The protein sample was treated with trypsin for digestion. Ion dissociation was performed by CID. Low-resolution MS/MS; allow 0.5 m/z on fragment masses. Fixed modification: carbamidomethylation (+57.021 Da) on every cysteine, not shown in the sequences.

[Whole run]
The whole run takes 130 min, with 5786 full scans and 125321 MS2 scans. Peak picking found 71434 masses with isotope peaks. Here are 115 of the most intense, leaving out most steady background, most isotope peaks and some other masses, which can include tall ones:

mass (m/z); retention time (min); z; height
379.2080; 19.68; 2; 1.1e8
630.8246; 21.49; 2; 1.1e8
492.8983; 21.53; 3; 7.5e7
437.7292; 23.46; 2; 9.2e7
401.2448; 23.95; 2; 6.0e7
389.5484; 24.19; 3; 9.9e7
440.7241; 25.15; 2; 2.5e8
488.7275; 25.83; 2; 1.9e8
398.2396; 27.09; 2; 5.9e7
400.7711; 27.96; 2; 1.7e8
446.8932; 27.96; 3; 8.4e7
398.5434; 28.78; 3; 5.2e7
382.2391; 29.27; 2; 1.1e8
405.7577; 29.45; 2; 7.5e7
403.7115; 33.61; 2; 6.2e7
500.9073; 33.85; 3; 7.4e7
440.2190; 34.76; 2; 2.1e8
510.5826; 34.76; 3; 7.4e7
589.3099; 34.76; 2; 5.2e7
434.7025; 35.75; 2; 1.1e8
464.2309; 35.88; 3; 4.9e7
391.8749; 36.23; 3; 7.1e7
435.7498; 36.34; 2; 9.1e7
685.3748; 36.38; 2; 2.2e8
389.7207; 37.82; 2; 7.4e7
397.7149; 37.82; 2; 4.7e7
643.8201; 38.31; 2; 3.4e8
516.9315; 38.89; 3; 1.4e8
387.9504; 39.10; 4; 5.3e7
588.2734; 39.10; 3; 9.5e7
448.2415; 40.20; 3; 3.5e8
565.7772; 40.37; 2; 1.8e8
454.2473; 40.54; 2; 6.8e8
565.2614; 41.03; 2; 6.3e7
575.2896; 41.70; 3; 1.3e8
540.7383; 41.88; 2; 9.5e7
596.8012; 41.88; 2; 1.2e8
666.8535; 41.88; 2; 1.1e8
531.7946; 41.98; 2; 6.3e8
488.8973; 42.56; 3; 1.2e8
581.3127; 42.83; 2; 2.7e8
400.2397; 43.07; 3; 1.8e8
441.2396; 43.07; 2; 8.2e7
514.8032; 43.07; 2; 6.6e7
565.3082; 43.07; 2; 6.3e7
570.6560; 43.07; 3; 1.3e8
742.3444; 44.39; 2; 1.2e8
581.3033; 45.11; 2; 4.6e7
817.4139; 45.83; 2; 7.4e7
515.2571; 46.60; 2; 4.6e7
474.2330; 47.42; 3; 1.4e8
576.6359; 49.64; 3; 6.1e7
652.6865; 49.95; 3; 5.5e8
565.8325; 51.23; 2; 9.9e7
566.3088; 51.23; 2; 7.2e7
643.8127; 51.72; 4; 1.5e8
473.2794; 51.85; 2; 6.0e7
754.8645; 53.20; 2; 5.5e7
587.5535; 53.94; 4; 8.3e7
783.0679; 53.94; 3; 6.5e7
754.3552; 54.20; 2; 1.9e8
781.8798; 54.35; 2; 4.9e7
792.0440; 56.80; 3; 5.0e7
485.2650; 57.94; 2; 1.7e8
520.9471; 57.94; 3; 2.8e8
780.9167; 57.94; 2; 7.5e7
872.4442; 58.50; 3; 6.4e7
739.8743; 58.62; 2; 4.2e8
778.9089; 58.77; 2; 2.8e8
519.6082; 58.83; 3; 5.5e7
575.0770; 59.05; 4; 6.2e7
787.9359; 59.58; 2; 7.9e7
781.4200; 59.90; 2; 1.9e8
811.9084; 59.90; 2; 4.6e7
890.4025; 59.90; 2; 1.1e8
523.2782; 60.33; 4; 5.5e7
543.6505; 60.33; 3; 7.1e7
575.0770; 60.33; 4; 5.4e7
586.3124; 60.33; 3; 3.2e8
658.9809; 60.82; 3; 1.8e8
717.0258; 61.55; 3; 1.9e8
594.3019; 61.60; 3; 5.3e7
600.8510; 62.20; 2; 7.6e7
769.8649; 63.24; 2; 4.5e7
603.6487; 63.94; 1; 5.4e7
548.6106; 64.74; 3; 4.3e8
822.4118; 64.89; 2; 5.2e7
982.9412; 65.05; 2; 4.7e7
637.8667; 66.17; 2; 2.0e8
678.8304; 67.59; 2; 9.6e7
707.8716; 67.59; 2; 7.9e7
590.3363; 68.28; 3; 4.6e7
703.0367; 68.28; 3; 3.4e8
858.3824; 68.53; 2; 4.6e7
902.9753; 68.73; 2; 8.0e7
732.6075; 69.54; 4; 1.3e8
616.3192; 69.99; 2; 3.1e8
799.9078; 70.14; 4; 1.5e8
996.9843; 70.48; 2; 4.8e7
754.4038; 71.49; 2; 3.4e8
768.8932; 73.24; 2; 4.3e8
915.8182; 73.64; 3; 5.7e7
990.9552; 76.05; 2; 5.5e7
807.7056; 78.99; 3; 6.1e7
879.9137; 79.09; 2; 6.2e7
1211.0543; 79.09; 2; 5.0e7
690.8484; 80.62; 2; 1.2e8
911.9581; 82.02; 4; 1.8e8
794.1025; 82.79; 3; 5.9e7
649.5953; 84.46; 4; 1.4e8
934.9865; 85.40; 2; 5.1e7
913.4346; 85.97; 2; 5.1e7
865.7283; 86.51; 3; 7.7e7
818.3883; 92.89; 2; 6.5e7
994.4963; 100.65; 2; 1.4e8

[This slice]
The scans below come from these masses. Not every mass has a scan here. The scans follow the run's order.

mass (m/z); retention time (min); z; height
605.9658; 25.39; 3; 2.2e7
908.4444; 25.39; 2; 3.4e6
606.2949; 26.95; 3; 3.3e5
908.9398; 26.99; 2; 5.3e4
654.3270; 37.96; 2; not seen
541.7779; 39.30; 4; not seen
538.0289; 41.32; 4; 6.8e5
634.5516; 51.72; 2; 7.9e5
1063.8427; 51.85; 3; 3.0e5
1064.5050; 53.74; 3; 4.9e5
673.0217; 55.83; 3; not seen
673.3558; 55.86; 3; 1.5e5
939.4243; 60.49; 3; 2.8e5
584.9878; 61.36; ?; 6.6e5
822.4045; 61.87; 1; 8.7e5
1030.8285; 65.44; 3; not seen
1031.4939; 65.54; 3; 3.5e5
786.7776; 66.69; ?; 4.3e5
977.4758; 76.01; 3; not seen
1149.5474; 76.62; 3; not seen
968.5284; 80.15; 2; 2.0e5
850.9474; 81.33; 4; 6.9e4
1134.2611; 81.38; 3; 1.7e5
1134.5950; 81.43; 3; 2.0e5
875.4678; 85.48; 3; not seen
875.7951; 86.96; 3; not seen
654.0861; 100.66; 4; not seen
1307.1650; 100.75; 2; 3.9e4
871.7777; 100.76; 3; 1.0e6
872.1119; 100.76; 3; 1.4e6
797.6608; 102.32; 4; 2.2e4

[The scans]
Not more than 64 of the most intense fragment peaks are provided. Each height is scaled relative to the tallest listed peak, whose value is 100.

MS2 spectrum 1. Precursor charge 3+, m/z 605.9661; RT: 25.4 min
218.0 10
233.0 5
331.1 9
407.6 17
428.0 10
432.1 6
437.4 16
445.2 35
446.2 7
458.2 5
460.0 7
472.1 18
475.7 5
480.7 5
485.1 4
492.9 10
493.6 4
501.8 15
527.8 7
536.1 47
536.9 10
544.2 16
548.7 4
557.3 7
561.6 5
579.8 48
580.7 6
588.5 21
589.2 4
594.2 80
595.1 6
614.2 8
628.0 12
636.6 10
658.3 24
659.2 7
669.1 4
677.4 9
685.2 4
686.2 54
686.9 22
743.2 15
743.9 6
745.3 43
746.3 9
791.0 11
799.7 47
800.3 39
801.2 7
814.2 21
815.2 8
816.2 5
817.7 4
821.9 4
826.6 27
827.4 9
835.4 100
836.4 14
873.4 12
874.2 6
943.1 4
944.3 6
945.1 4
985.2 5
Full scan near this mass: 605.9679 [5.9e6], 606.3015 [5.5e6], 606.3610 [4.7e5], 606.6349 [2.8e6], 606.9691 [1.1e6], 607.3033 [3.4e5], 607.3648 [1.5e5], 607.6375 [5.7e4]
Rank 1: RQAEEAEEQSNVNLAK
Match probability: 99%
Peak assignments: y2+ 218.0, y3+ 331.1, y4+ 445.2, y5+ 544.2, y6+ 658.3, y7+ 745.3, y8+ 873.4, y8++ 437.4, y9++ 501.8, b4+ 485.1, b5+ 614.2, b6+ 685.2, b7+ 814.2, b7++ 407.6, b8++ 472.1, b9++ 536.1, b10++ 579.8, b11++ 636.6, b12++ 686.2, b13++ 743.2, b14++ 799.7, b15++ 835.4, b12-H2O++ 677.4, b14-H2O++ 791.0, y4+ isotope 446.2, y6+ isotope 659.2, y7+ isotope 746.3, b7+ isotope 815.2, y8+ isotope 874.2

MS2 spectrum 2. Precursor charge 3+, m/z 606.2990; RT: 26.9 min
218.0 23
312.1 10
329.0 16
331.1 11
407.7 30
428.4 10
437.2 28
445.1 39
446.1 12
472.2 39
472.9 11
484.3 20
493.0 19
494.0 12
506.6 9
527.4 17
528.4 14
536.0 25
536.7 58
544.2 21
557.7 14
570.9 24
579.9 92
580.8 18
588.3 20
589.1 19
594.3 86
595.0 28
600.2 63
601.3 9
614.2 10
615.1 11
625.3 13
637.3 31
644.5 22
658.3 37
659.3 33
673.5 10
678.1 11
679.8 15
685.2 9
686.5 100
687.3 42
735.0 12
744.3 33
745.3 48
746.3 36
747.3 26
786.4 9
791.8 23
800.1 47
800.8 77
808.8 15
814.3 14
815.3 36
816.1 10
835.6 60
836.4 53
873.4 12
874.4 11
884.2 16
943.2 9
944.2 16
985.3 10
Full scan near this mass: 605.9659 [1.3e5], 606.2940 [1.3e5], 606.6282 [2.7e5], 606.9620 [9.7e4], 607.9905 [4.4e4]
Rank 1: RQAEEAEEQSNVNLAK at M+1
Match probability: 90%
Peak assignments: y2+ 218.0, y3+ 331.1, y4+ 445.1, y5+ 544.2, y6+ 658.3, y7+ 745.3, y8+ 873.4, y8++ 437.2, b5+ 614.2, b6+ 685.2, b7+ 814.3, b7++ 407.7, b8+ 943.2, b8++ 472.2, b9++ 536.0, b10++ 579.9, b12++ 686.5, b14++ 800.1, b15++ 835.6, precursor-H2O+++ 600.2, y4+ isotope 446.1

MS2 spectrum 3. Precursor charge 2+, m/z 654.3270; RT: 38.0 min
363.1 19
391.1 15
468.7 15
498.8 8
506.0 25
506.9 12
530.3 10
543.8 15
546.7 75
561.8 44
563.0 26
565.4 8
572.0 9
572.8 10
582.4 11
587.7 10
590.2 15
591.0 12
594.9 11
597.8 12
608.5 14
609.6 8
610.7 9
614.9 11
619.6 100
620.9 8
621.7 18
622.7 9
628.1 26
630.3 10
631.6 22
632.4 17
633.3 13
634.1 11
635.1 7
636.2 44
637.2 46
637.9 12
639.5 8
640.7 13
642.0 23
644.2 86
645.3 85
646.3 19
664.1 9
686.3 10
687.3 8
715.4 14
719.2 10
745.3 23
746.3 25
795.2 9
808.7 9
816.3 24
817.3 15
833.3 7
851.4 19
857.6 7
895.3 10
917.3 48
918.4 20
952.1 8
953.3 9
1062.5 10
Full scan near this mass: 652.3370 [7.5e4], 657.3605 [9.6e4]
Rank 1: M[Oxidation]SGVTATPPGAFR
Match probability: 90%
Peak assignments: y6+ 644.2, y7+ 745.3, y8+ 816.3, y9+ 917.3, b4+ 391.1, b7+ 664.1, a4+ 363.1, y8+ isotope 817.3, y9+ isotope 918.4

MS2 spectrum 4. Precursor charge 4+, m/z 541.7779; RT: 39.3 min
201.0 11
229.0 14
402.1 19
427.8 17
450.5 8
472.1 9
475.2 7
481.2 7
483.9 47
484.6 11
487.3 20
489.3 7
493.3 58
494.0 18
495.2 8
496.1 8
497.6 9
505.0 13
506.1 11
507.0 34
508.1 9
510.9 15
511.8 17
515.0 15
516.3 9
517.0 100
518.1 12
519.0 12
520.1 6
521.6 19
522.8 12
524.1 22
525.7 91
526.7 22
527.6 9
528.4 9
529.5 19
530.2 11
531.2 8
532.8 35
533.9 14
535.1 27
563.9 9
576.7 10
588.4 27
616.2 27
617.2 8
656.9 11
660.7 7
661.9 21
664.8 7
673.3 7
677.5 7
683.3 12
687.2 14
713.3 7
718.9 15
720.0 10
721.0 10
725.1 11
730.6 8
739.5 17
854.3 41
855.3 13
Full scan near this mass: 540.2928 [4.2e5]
Rank 1: RINM[Oxidation]AHLCIAGSHAVN[Deamidated]GVAR
Match probability: 95%
Peak assignments: y4+ 402.1, y5+ 517.0, y6+ 616.2, y7+ 687.2, y10++ 484.6, y12++ 576.7, y13++ 656.9, y14++ 713.3, b8++ 507.0, b13++ 739.5, b13+++ 493.3, y2-NH3+ 229.0, y5+ isotope 518.1, y6+ isotope 617.2

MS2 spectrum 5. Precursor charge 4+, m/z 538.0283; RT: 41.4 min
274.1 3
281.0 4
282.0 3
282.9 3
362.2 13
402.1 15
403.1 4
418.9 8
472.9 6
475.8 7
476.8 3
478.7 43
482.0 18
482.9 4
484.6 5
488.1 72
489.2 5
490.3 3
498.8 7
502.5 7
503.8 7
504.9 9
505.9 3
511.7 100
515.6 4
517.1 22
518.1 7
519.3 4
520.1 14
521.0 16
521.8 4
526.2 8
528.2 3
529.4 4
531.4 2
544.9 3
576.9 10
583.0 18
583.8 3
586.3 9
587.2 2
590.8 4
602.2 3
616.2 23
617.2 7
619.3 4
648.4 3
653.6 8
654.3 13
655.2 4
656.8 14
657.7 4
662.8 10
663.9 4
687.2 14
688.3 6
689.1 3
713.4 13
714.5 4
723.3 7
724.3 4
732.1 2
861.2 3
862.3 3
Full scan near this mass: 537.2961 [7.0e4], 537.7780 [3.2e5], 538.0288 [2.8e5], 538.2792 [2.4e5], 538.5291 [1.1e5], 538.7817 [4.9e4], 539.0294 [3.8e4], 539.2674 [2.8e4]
Rank 1: RINMAHLCIAGSHAVN[Deamidated]GVAR at M+1
Match probability: 90%
Peak assignments: y4+ 402.1, y5+ 517.1, y6+ 616.2, y7+ 687.2, y11++ 520.1, y12++ 576.9, y13++ 656.8, y14++ 713.4, b5+ 586.3, b6+ 723.3, b6++ 362.2, b7++ 418.9, b10++ 590.8, b12++ 662.8, b13+++ 488.1, b16+++ or y17-H2O+++ 583.0, b12-NH3++ or b12-H2O++ 654.3, y4+ isotope 403.1, y5+ isotope 518.1, b5+ isotope 587.2, y6+ isotope 617.2, y7+ isotope 688.3, b6+ isotope 724.3

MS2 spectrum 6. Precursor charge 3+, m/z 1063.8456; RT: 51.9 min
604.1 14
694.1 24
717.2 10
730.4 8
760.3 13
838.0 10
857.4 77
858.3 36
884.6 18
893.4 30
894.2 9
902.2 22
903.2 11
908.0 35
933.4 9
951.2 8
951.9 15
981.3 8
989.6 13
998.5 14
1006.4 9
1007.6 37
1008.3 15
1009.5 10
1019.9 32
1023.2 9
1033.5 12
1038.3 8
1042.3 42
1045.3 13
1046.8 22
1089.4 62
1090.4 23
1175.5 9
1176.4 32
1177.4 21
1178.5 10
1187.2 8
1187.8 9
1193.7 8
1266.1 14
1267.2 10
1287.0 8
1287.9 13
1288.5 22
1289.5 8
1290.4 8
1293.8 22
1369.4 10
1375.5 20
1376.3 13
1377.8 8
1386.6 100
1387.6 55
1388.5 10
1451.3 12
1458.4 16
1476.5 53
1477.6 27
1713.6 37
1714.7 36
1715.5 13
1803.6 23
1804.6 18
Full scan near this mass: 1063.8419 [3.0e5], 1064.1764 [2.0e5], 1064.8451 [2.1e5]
Rank 1: RSNSVDTGPSSSLSTPTEPLSPTSSLGEERN
Match probability: 99%
Peak assignments: y5+ 604.1, y6+ 717.2, y10+ 1089.4, y11+ 1176.4, y12+ 1289.5, y16+ 1713.6, y16++ 857.4, y17++ 908.0, y23++ 1187.2, y25++ 1266.1, b7+ 760.3, b12+ 1175.5, b13+ 1288.5, b14+ 1375.5, b15+ 1476.5, b17++ 838.0, b18+ 1803.6, b18++ 902.2, b20++ 1007.6, b24++ 1193.7, b26++ 1293.8, b29++ 1451.3, b30+++ 1019.9, b18-H2O++ 893.4, b20-H2O++ 998.5, y13+ or b28++ 1386.6, y10+ isotope 1090.4, y11+ isotope 1177.4, y12+ isotope 1290.4, b14+ isotope 1376.3, b15+ isotope 1477.6, y16+ isotope 1714.7, b18+ isotope 1804.6

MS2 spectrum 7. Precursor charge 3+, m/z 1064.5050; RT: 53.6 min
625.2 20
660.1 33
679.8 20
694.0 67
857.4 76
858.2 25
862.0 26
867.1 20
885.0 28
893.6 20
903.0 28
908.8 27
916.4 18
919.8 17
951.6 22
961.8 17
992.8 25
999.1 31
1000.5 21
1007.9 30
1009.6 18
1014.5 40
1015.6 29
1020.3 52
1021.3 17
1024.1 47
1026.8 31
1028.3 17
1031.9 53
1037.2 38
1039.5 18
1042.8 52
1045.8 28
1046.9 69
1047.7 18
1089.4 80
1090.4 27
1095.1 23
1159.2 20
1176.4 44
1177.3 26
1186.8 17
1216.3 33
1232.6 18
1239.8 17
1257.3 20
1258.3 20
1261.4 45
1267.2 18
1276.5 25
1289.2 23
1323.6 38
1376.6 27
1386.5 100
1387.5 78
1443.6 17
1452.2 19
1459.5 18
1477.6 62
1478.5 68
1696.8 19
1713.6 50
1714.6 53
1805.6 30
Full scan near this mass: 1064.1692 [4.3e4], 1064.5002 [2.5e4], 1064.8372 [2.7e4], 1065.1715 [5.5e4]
Rank 1: RSN[Deamidated]SVDTGPSSSLSTPTEPLSPTSSLGEERN at M+1
Match probability: 85%
Peak assignments: y10+ 1089.4, y13+ 1386.5, y13++ 694.0, y16+ 1713.6, y16++ 857.4, y21++ 1095.1, y23++ 1186.8, y26++ 1323.6, b6+ 660.1, b14+ 1376.6, b15+ 1477.6, b18++ 903.0, b30+++ 1020.3, y18++ or b19++ 951.6, b20++ or y19++ 1007.9, y11+ or b12+ 1176.4, y10+ isotope 1090.4, y13+ isotope 1387.5, b15+ isotope 1478.5, y16+ isotope 1714.6

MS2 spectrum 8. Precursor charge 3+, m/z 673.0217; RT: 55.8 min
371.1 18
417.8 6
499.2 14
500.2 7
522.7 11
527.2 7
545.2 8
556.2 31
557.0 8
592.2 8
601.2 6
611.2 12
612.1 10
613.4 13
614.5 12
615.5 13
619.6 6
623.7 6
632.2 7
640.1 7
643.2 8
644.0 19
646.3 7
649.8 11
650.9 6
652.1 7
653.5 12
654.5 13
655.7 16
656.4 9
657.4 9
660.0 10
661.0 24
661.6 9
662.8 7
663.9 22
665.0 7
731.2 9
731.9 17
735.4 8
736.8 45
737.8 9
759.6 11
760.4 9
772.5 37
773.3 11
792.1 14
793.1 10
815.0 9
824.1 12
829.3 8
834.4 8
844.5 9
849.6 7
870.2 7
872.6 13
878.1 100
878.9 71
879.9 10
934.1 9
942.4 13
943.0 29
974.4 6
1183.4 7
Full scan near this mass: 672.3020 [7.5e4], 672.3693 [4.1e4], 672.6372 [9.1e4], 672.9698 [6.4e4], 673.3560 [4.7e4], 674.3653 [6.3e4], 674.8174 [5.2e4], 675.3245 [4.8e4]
Rank 1: SSVSLAWNKPIYDGGAPVR
Match probability: 99%
Peak assignments: y3+ 371.1, y5+ 499.2, y6+ 556.2, y8+ 834.4, y8++ 417.8, y10++ 522.7, y12++ 644.0, y13++ 736.8, y14++ 772.5, y15++ 829.3, b6+ 545.2, b11+ 1183.4, b11++ 592.2, b16++ 824.1, b16-H2O++ 815.0, b7+ or b13++ 731.2, y16++ or b17++ 872.6, y6+ isotope 557.0

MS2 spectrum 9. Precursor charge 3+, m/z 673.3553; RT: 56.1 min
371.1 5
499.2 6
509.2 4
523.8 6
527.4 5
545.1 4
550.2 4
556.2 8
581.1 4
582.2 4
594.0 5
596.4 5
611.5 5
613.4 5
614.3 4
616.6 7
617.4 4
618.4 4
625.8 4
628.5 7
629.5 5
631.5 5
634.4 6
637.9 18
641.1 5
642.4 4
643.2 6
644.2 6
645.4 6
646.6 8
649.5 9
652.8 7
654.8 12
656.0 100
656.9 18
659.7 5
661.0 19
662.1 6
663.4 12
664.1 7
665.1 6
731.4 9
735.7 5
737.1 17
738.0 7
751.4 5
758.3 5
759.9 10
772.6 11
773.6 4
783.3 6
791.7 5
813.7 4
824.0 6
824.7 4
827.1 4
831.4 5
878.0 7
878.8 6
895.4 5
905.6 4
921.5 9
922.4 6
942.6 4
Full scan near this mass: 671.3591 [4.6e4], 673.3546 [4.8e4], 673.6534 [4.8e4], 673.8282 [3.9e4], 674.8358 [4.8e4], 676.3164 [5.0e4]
Rank 1: unidentified

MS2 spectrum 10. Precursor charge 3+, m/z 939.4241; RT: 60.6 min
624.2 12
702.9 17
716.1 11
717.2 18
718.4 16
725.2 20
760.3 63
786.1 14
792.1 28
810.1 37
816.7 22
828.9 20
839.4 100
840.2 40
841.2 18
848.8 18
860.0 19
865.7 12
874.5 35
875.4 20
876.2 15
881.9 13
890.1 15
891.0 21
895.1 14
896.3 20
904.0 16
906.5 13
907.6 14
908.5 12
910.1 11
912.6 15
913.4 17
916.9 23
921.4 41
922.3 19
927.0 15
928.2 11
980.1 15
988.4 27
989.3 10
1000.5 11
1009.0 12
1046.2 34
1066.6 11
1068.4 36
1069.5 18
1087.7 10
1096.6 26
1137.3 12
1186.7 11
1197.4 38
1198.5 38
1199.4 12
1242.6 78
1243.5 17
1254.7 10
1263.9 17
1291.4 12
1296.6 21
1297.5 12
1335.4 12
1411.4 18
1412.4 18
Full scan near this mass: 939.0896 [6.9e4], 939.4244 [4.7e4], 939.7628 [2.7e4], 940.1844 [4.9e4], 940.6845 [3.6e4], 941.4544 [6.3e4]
Rank 1: TPGATGHEEEGPQLDVEDLN[Deamidated]TGFEGSK at M+1
Match probability: 90%
Peak assignments: y6+ 624.2, y7+ 725.2, y10+ 1068.4, y11+ 1197.4, y12+ 1296.6, y17++ 904.0, b14++ 702.9, b15++ 760.3, b16++ 810.1, b17++ 874.5, b19++ 988.4, b20++ 1046.2, b21++ 1096.6, b13+ or b25++ 1291.4, y10+ isotope 1069.5, y12+ isotope 1297.5

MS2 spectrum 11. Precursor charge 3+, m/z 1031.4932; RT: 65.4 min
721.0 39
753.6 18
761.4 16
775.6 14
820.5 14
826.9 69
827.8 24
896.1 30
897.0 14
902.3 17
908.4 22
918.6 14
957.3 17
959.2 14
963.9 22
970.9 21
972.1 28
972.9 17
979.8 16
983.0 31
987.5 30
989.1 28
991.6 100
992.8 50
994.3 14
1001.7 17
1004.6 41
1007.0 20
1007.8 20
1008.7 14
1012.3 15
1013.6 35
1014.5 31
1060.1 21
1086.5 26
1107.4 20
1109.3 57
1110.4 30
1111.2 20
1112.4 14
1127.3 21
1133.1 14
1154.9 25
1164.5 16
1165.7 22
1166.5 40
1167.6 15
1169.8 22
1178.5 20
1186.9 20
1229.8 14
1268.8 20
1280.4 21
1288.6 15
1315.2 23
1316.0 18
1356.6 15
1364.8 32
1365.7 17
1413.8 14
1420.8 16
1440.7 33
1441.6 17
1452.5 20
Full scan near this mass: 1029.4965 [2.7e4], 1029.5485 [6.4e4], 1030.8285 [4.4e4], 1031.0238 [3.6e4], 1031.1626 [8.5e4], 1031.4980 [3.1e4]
Rank 1: VITNQYNSPTGLYSSENISN[Deamidated]FNNAVESK at M+1
Match probability: 30%
Could also be: VITN[Deamidated]QYNSPTGLYSSEN[Deamidated]ISNFNNAVESK (15%); VITNQ[Deamidated]YNSPTGLYSSEN[Deamidated]ISNFNNAVESK (10%); VITNQYN[Deamidated]SPTGLYSSEN[Deamidated]ISNFNNAVESK (10%)
Peak assignments (first sequence): y7+ 761.4, y8+ 908.4, y17++ 959.2, y18++ 987.5, y20++ 1086.5, y23++ 1268.8, b12+ 1288.6, b18++ 991.6, b21++ 1166.5, b23++ 1280.4

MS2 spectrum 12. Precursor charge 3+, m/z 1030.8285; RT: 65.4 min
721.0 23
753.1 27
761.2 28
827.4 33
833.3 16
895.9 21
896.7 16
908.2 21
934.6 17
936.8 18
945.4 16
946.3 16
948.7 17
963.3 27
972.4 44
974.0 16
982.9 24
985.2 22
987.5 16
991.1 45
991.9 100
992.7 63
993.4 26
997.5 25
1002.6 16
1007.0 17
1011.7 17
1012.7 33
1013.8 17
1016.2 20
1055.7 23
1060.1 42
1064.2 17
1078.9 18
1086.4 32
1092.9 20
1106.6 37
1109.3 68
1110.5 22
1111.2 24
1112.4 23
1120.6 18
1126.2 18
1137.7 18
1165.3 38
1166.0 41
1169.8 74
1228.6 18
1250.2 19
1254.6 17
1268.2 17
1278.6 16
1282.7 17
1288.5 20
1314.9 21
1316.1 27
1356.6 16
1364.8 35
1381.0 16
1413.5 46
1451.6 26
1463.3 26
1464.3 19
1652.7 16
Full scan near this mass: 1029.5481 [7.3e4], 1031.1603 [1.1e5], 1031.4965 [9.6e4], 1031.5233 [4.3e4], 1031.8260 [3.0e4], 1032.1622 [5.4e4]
Rank 1: VITNQYNSPTGLYSSENISNFNNAVESK
Match probability: 90%
Peak assignments: y7+ 761.2, y8+ 908.2, y10+ 1109.3, y20++ 1086.4, y23++ 1268.2, b7+ 833.3, b12+ 1288.5, b13+ 1451.6, b18++ 991.9, b21++ 1166.0, b24++ 1314.9, b25++ 1364.8, y10+ isotope 1110.5

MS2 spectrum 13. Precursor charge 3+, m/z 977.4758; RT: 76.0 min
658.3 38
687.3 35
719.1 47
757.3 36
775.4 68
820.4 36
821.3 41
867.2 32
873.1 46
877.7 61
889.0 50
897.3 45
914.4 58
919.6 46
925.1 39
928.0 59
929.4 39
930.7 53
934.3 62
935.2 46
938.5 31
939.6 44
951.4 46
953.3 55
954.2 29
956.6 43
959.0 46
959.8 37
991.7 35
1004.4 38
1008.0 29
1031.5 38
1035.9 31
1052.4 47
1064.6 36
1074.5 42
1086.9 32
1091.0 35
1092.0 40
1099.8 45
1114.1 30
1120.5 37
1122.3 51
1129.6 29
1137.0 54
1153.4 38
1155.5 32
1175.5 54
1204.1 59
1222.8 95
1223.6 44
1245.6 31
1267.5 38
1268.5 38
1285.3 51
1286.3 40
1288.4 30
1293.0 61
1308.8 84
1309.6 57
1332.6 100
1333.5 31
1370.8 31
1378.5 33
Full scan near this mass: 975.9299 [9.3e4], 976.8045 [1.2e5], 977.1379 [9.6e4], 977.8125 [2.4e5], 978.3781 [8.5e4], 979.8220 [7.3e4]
Rank 1: DVVPADNRDDPEIILNTTTYYYSVR at M+1
Match probability: 45%
Could also be: DVVPADNRDDPEIILN[Deamidated]TTTYYYSVR (30%); DVVPADN[Deamidated]RDDPEIILNTTTYYYSVR (5%)
Peak assignments (first sequence): y5+ 687.3, y7+ 951.4, y8+ 1052.4, y9+ 1153.4, y10+ 1267.5, y22++ 1308.8, b13++ 719.1, b14++ 775.4, b16++ 889.0, b17++ 939.6, b20++ 1122.3, b22++ 1285.3, b24++ 1378.5, y10+ isotope 1268.5

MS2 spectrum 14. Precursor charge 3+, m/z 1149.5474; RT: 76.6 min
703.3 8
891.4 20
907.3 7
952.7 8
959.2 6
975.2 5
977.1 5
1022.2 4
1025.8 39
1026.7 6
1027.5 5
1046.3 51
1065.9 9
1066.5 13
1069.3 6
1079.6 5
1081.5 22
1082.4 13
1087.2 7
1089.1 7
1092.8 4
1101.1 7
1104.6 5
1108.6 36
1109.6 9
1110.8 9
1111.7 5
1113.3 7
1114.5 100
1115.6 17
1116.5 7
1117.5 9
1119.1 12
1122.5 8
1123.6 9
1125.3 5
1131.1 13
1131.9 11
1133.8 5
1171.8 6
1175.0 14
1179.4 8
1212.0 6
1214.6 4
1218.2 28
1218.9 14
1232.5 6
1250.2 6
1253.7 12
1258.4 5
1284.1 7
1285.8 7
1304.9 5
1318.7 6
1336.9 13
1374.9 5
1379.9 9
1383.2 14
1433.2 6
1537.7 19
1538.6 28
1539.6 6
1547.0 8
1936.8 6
Rank 1: CEEGVTVTTPSM[Oxidation]SGAGSYLALPALTNMHHELR at M+1
Match probability: 45%
Could also be: CEEGVTVTTP[Oxidation]SMSGAGSYLALPALTNMHHELR at M+1 (10%)
Localization is not certain.
Peak assignments (first sequence): y11+ 1318.7, y19++ 1025.8, y24++ 1285.8, y25+++ 891.4, b22++ 1113.3

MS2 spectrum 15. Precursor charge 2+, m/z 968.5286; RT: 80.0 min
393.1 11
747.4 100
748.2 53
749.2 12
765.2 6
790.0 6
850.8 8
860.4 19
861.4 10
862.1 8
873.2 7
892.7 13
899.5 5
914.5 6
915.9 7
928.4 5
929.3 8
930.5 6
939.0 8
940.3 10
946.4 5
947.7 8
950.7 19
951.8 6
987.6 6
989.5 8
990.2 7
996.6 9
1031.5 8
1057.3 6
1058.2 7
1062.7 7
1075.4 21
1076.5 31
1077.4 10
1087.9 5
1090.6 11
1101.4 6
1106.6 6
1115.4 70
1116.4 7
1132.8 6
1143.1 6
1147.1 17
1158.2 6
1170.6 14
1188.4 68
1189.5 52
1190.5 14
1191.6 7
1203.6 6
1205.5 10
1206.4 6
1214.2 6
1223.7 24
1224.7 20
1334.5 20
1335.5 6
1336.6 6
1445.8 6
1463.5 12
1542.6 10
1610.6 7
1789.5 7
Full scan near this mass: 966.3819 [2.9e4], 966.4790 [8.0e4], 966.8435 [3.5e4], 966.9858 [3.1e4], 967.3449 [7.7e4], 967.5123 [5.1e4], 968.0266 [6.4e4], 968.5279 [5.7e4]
Rank 1: VLIFQEESEIPASVFVK at M+1
Match probability: 90%
Peak assignments: y3+ 393.1, y7+ 747.4, y8+ 860.4, y9+ 989.5, y10+ 1076.5, y11+ 1205.5, y12+ 1334.5, b8+ 946.4, b9+ 1075.4, b10+ 1188.4, b14+ 1542.6, b8-H2O+ 928.4, b8-NH3+ 929.3, b9-H2O+ 1057.3, b10-H2O+ 1170.6, y7+ isotope 748.2, y8+ isotope 861.4, y10+ isotope 1077.4, b10+ isotope 1189.5, y11+ isotope 1206.4, y12+ isotope 1335.5

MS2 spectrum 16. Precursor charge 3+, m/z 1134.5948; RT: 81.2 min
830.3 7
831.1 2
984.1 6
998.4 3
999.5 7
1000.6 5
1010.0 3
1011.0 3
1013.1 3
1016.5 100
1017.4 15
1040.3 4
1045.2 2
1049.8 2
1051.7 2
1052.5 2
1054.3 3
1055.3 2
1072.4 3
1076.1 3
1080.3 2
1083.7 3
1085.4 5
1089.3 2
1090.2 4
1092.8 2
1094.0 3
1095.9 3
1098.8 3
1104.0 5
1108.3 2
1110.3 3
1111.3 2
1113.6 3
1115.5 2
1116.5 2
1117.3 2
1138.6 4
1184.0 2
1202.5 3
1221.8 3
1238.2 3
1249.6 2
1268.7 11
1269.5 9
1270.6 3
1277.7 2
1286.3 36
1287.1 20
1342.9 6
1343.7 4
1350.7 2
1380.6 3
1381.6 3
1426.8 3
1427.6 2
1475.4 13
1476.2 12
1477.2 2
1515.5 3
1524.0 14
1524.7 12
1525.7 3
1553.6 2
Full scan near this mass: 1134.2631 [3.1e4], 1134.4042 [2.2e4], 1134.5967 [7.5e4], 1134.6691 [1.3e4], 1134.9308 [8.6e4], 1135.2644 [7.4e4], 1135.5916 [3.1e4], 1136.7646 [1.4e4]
Rank 1: GPEAPPPALPAGAPPPCTAVTSDHLNSLLGNILR at M+1
Match probability: 40%
Could also be: GPEAPPPALPAGAPPPCTAVTSDHLNSLLGN[Deamidated]ILR (25%); GPEAPPPALPAGAPPPCTAVTSDHLN[Deamidated]SLLGNILR (20%)
Peak assignments (first sequence): y9+ 999.5, y25++ 1286.3, y26++ 1342.9, y28++ 1426.8, y29++ 1475.4, y30++ 1524.0, y30+++ 1016.5, b9+ 830.3, b9+ isotope 831.1, y9+ isotope 1000.6

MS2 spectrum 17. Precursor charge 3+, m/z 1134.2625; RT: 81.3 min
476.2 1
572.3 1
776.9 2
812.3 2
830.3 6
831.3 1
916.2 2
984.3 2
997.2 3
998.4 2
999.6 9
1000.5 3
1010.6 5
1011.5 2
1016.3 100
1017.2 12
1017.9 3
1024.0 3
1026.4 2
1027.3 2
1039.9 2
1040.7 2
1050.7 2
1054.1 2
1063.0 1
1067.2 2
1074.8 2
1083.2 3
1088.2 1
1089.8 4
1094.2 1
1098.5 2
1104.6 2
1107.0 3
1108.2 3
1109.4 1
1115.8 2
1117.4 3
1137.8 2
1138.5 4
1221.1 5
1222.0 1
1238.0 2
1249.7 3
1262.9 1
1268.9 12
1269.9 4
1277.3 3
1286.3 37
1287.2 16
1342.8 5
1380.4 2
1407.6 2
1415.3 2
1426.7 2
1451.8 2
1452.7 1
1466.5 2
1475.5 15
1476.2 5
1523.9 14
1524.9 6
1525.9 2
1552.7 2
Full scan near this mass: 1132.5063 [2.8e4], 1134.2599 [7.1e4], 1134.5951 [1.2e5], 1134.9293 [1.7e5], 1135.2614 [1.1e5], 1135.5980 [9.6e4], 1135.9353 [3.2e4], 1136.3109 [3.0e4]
Rank 1: GPEAPPPALPAGAPPPCTAVTSDHLNSLLGNILR
Match probability: 90%
Peak assignments: y9+ 999.6, y11+ 1249.7, y20++ 1089.8, y24++ 1238.0, y25++ 1286.3, y26++ 1342.8, y29++ 1475.5, y30++ 1523.9, y30+++ 1016.3, y32+++ 1083.2, b9+ 830.3, y25-H2O++ 1277.3, a13+ 1098.5, b9+ isotope 831.3, y9+ isotope 1000.5

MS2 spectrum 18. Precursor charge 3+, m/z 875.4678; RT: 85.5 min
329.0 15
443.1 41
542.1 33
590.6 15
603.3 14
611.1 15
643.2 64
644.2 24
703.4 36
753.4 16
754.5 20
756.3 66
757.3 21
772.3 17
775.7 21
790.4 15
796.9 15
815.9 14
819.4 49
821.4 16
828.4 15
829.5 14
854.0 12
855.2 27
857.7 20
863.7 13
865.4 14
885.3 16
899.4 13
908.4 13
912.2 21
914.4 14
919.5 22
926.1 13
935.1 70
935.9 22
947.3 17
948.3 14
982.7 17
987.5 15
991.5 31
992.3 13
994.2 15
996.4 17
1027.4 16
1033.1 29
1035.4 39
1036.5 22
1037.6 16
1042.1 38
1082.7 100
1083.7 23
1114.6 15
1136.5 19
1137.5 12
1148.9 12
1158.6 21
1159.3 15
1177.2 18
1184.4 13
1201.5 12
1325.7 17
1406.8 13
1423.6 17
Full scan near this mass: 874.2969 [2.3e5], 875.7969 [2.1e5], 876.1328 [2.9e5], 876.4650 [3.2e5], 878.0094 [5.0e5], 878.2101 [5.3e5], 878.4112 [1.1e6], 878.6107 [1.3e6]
Rank 1: IPADVDPLTITSSLSSDGVLTVNGPR
Match probability: 99%
Peak assignments: y3+ 329.0, y4+ 443.1, y5+ 542.1, y6+ 643.2, y7+ 756.3, y8+ 855.2, y10+ 1027.4, y12+ 1201.5, b6+ 611.1, b8+ 821.4, b10+ 1035.4, b11+ 1136.5, b14+ 1423.6, b18++ 885.3, b19++ 935.1, b20++ 991.5, b21++ 1042.1, b24++ 1177.2, y12-NH3+ 1184.4, b14-H2O++ 703.4, b16-H2O++ 790.4, b21-H2O++ 1033.1, b22-H2O++ 1082.7, y22++ or y11+ 1114.6, y6+ isotope 644.2, y7+ isotope 757.3, b10+ isotope 1036.5, b11+ isotope 1137.5

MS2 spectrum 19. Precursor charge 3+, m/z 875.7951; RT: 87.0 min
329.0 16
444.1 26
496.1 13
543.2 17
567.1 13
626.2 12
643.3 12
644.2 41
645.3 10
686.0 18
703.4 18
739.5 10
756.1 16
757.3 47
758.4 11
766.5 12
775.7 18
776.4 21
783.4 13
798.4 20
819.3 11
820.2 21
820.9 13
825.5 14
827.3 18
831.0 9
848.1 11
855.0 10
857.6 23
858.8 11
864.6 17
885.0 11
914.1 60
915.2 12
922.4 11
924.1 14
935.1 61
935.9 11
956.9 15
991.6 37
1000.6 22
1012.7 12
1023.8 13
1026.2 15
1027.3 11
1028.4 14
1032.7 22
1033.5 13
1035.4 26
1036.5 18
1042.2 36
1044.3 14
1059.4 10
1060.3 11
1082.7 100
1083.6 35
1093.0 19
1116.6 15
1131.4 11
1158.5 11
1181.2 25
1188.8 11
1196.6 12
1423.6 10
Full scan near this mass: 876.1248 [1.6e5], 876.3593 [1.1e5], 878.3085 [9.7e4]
Rank 1: IPADVDPLTITSSLSSDGVLTVN[Deamidated]GPR
Match probability: 40%
Peak assignments: y3+ 329.0, y4+ 444.1, y5+ 543.2, y6+ 644.2, y7+ 757.3, y10+ 1028.4, b5+ 496.1, b9+ 922.4, b10+ 1035.4, b14+ 1423.6, b15++ 756.1, b19++ 935.1, b20++ 991.6, b21++ 1042.2, y6-H2O+ 626.2, b14-H2O++ 703.4, b22-H2O++ 1082.7, y6+ isotope 645.3, y7+ isotope 758.4, b10+ isotope 1036.5

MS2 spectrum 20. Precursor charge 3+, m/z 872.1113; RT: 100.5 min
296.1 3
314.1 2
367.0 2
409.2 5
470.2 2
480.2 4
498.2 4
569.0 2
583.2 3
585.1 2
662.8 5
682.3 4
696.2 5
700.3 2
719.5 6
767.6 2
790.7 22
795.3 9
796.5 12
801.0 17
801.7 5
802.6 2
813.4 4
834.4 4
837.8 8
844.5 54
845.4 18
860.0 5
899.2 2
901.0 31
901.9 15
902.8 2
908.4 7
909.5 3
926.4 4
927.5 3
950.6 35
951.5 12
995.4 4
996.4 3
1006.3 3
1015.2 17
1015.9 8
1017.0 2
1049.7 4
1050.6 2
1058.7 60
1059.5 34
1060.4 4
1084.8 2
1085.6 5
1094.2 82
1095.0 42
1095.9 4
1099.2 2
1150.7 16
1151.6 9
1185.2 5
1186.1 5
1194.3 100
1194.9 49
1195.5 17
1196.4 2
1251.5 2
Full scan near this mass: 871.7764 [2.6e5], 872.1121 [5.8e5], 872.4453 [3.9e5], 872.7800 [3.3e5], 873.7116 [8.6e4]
Rank 1: LLSIASEVLSYLQAYEEASHYAR at M+1
Match probability: 90%
Peak assignments: y11++ 662.8, y12++ 719.5, y13++ 801.0, y14++ 844.5, y15++ 901.0, y16++ 950.6, y17++ 1015.2, y18++ 1058.7, y19++ 1094.2, y20++ 1150.7, y21++ 1194.3, b3+ 314.1, b5+ 498.2, b8+ 813.4, b9+ 926.4, y21-H2O+++ 790.7, b8-H2O+ 795.3, y21+++ or b8-NH3+ 796.5

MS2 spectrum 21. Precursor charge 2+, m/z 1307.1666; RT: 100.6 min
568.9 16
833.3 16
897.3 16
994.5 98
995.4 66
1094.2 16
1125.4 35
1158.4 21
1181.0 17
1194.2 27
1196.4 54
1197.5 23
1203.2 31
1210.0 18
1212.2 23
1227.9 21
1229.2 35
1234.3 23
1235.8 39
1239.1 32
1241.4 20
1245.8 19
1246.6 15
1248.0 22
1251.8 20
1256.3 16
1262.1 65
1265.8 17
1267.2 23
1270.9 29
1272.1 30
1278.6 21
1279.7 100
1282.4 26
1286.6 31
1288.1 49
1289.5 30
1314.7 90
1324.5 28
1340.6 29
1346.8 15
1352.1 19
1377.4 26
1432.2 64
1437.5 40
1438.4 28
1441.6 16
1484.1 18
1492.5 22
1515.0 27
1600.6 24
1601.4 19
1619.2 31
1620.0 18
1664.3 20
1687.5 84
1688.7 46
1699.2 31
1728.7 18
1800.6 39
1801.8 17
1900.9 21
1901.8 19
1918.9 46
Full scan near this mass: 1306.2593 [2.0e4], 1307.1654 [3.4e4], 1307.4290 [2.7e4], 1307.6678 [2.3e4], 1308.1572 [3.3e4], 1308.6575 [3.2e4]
Rank 1: LLSIASEVLSYLQAYEEASHYAR
Match probability: 90%
Peak assignments: y7+ 833.3, y9+ 1125.4, y10+ 1196.4, y11+ 1324.5, y12+ 1437.5, y13+ 1600.6, y14+ 1687.5, y15+ 1800.6, y21++ 1194.2, b12+ 1289.5, b11-H2O+ 1158.4, y10+ isotope 1197.5, y12+ isotope 1438.4, y13+ isotope 1601.4

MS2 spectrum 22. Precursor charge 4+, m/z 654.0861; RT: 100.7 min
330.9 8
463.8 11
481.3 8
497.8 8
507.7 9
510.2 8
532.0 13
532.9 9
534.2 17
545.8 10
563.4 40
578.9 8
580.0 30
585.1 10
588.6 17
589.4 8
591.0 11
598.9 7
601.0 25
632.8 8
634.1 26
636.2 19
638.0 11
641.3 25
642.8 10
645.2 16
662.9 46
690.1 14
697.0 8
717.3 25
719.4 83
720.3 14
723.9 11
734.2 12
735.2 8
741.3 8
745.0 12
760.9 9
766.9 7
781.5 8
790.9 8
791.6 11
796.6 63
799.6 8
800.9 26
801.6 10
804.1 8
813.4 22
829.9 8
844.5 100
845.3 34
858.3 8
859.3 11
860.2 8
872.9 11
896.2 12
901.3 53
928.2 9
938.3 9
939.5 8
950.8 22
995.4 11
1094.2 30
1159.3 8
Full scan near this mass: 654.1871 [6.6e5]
Rank 1: LLSIASEVLSYLQAYEEASHYAR
Match probability: 99%
Peak assignments: y10++ 598.9, y11++ 662.9, y12++ 719.4, y13++ 800.9, y14++ 844.5, y15++ 901.3, y16++ 950.8, y21+++ 796.6, b8+ 813.4, b14++ 745.0, b11-H2O++ 580.0, y14+++ or y9++ 563.4, y19++ or b20-H2O++ 1094.2

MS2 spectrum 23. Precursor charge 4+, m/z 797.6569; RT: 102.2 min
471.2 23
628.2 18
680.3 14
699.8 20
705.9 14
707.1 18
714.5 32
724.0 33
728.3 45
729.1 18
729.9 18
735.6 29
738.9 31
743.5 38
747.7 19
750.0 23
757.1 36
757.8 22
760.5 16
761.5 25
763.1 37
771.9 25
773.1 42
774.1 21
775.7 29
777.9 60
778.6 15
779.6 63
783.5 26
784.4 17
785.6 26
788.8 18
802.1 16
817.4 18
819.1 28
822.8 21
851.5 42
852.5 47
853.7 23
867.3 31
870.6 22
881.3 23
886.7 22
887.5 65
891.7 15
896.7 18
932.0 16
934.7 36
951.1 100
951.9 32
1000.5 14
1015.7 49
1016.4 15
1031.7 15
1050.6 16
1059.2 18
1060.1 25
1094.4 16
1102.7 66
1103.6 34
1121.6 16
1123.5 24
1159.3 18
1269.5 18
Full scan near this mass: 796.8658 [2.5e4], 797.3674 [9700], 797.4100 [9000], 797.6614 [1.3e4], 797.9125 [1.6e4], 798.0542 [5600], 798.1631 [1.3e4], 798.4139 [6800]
Rank 1: LSSVIQELLSSEQAFVGELQFLESHHMK at M+1
Match probability: 75%
Could also be: LSSVIQELLSSEQ[Deamidated]AFVGELQFLESHHMK (10%)
The extra dalton could be deamidation or an isotope peak.
Peak assignments (first sequence): y7+ 881.3, y10+ 1269.5, y13++ 777.9, y14++ 851.5, y16++ 951.1, y17++ 1015.7, y18++ 1059.2, y19++ 1102.7, y19+++ 735.6, y20++ 1159.3, y20+++ 773.1, y23+++ 896.7, b6+ 628.2, b8+ 870.6, b14++ 743.5, b8-H2O+ 852.5

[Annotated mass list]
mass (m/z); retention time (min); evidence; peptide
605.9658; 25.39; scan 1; RQAEEAEEQSNVNLAK
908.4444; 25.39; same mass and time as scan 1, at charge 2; RQAEEAEEQSNVNLAK
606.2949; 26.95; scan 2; RQAEEAEEQSNVNLAK at M+1
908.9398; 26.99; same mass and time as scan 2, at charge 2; RQAEEAEEQSNVNLAK at M+1
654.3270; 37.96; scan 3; M[Oxidation]SGVTATPPGAFR
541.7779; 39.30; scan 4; RINM[Oxidation]AHLCIAGSHAVN[Deamidated]GVAR
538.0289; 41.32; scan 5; RINMAHLCIAGSHAVN[Deamidated]GVAR at M+1
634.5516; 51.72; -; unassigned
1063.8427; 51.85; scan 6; RSNSVDTGPSSSLSTPTEPLSPTSSLGEERN
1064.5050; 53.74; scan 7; RSN[Deamidated]SVDTGPSSSLSTPTEPLSPTSSLGEERN at M+1
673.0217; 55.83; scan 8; SSVSLAWNKPIYDGGAPVR
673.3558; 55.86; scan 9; unassigned
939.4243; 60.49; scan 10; TPGATGHEEEGPQLDVEDLN[Deamidated]TGFEGSK at M+1
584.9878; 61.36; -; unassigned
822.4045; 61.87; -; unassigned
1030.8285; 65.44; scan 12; VITNQYNSPTGLYSSENISNFNNAVESK
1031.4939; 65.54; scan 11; VITNQYNSPTGLYSSENISN[Deamidated]FNNAVESK at M+1 (only a guess)
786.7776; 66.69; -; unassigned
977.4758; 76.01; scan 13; DVVPADNRDDPEIILNTTTYYYSVR at M+1 (modification uncertain)
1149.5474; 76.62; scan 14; CEEGVTVTTPSM[Oxidation]SGAGSYLALPALTNMHHELR at M+1 (only a guess)
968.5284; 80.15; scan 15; VLIFQEESEIPASVFVK at M+1
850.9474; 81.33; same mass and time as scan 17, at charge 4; GPEAPPPALPAGAPPPCTAVTSDHLNSLLGNILR
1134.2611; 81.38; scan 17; GPEAPPPALPAGAPPPCTAVTSDHLNSLLGNILR
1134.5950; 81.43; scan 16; GPEAPPPALPAGAPPPCTAVTSDHLNSLLGNILR at M+1 (modification uncertain)
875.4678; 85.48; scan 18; IPADVDPLTITSSLSSDGVLTVNGPR
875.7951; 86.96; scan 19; IPADVDPLTITSSLSSDGVLTVN[Deamidated]GPR (only a guess)
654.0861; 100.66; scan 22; LLSIASEVLSYLQAYEEASHYAR
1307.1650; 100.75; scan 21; LLSIASEVLSYLQAYEEASHYAR
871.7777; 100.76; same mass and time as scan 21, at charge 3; LLSIASEVLSYLQAYEEASHYAR
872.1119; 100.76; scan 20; LLSIASEVLSYLQAYEEASHYAR at M+1
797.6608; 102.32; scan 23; LSSVIQELLSSEQAFVGELQFLESHHMK at M+1 (uncertain)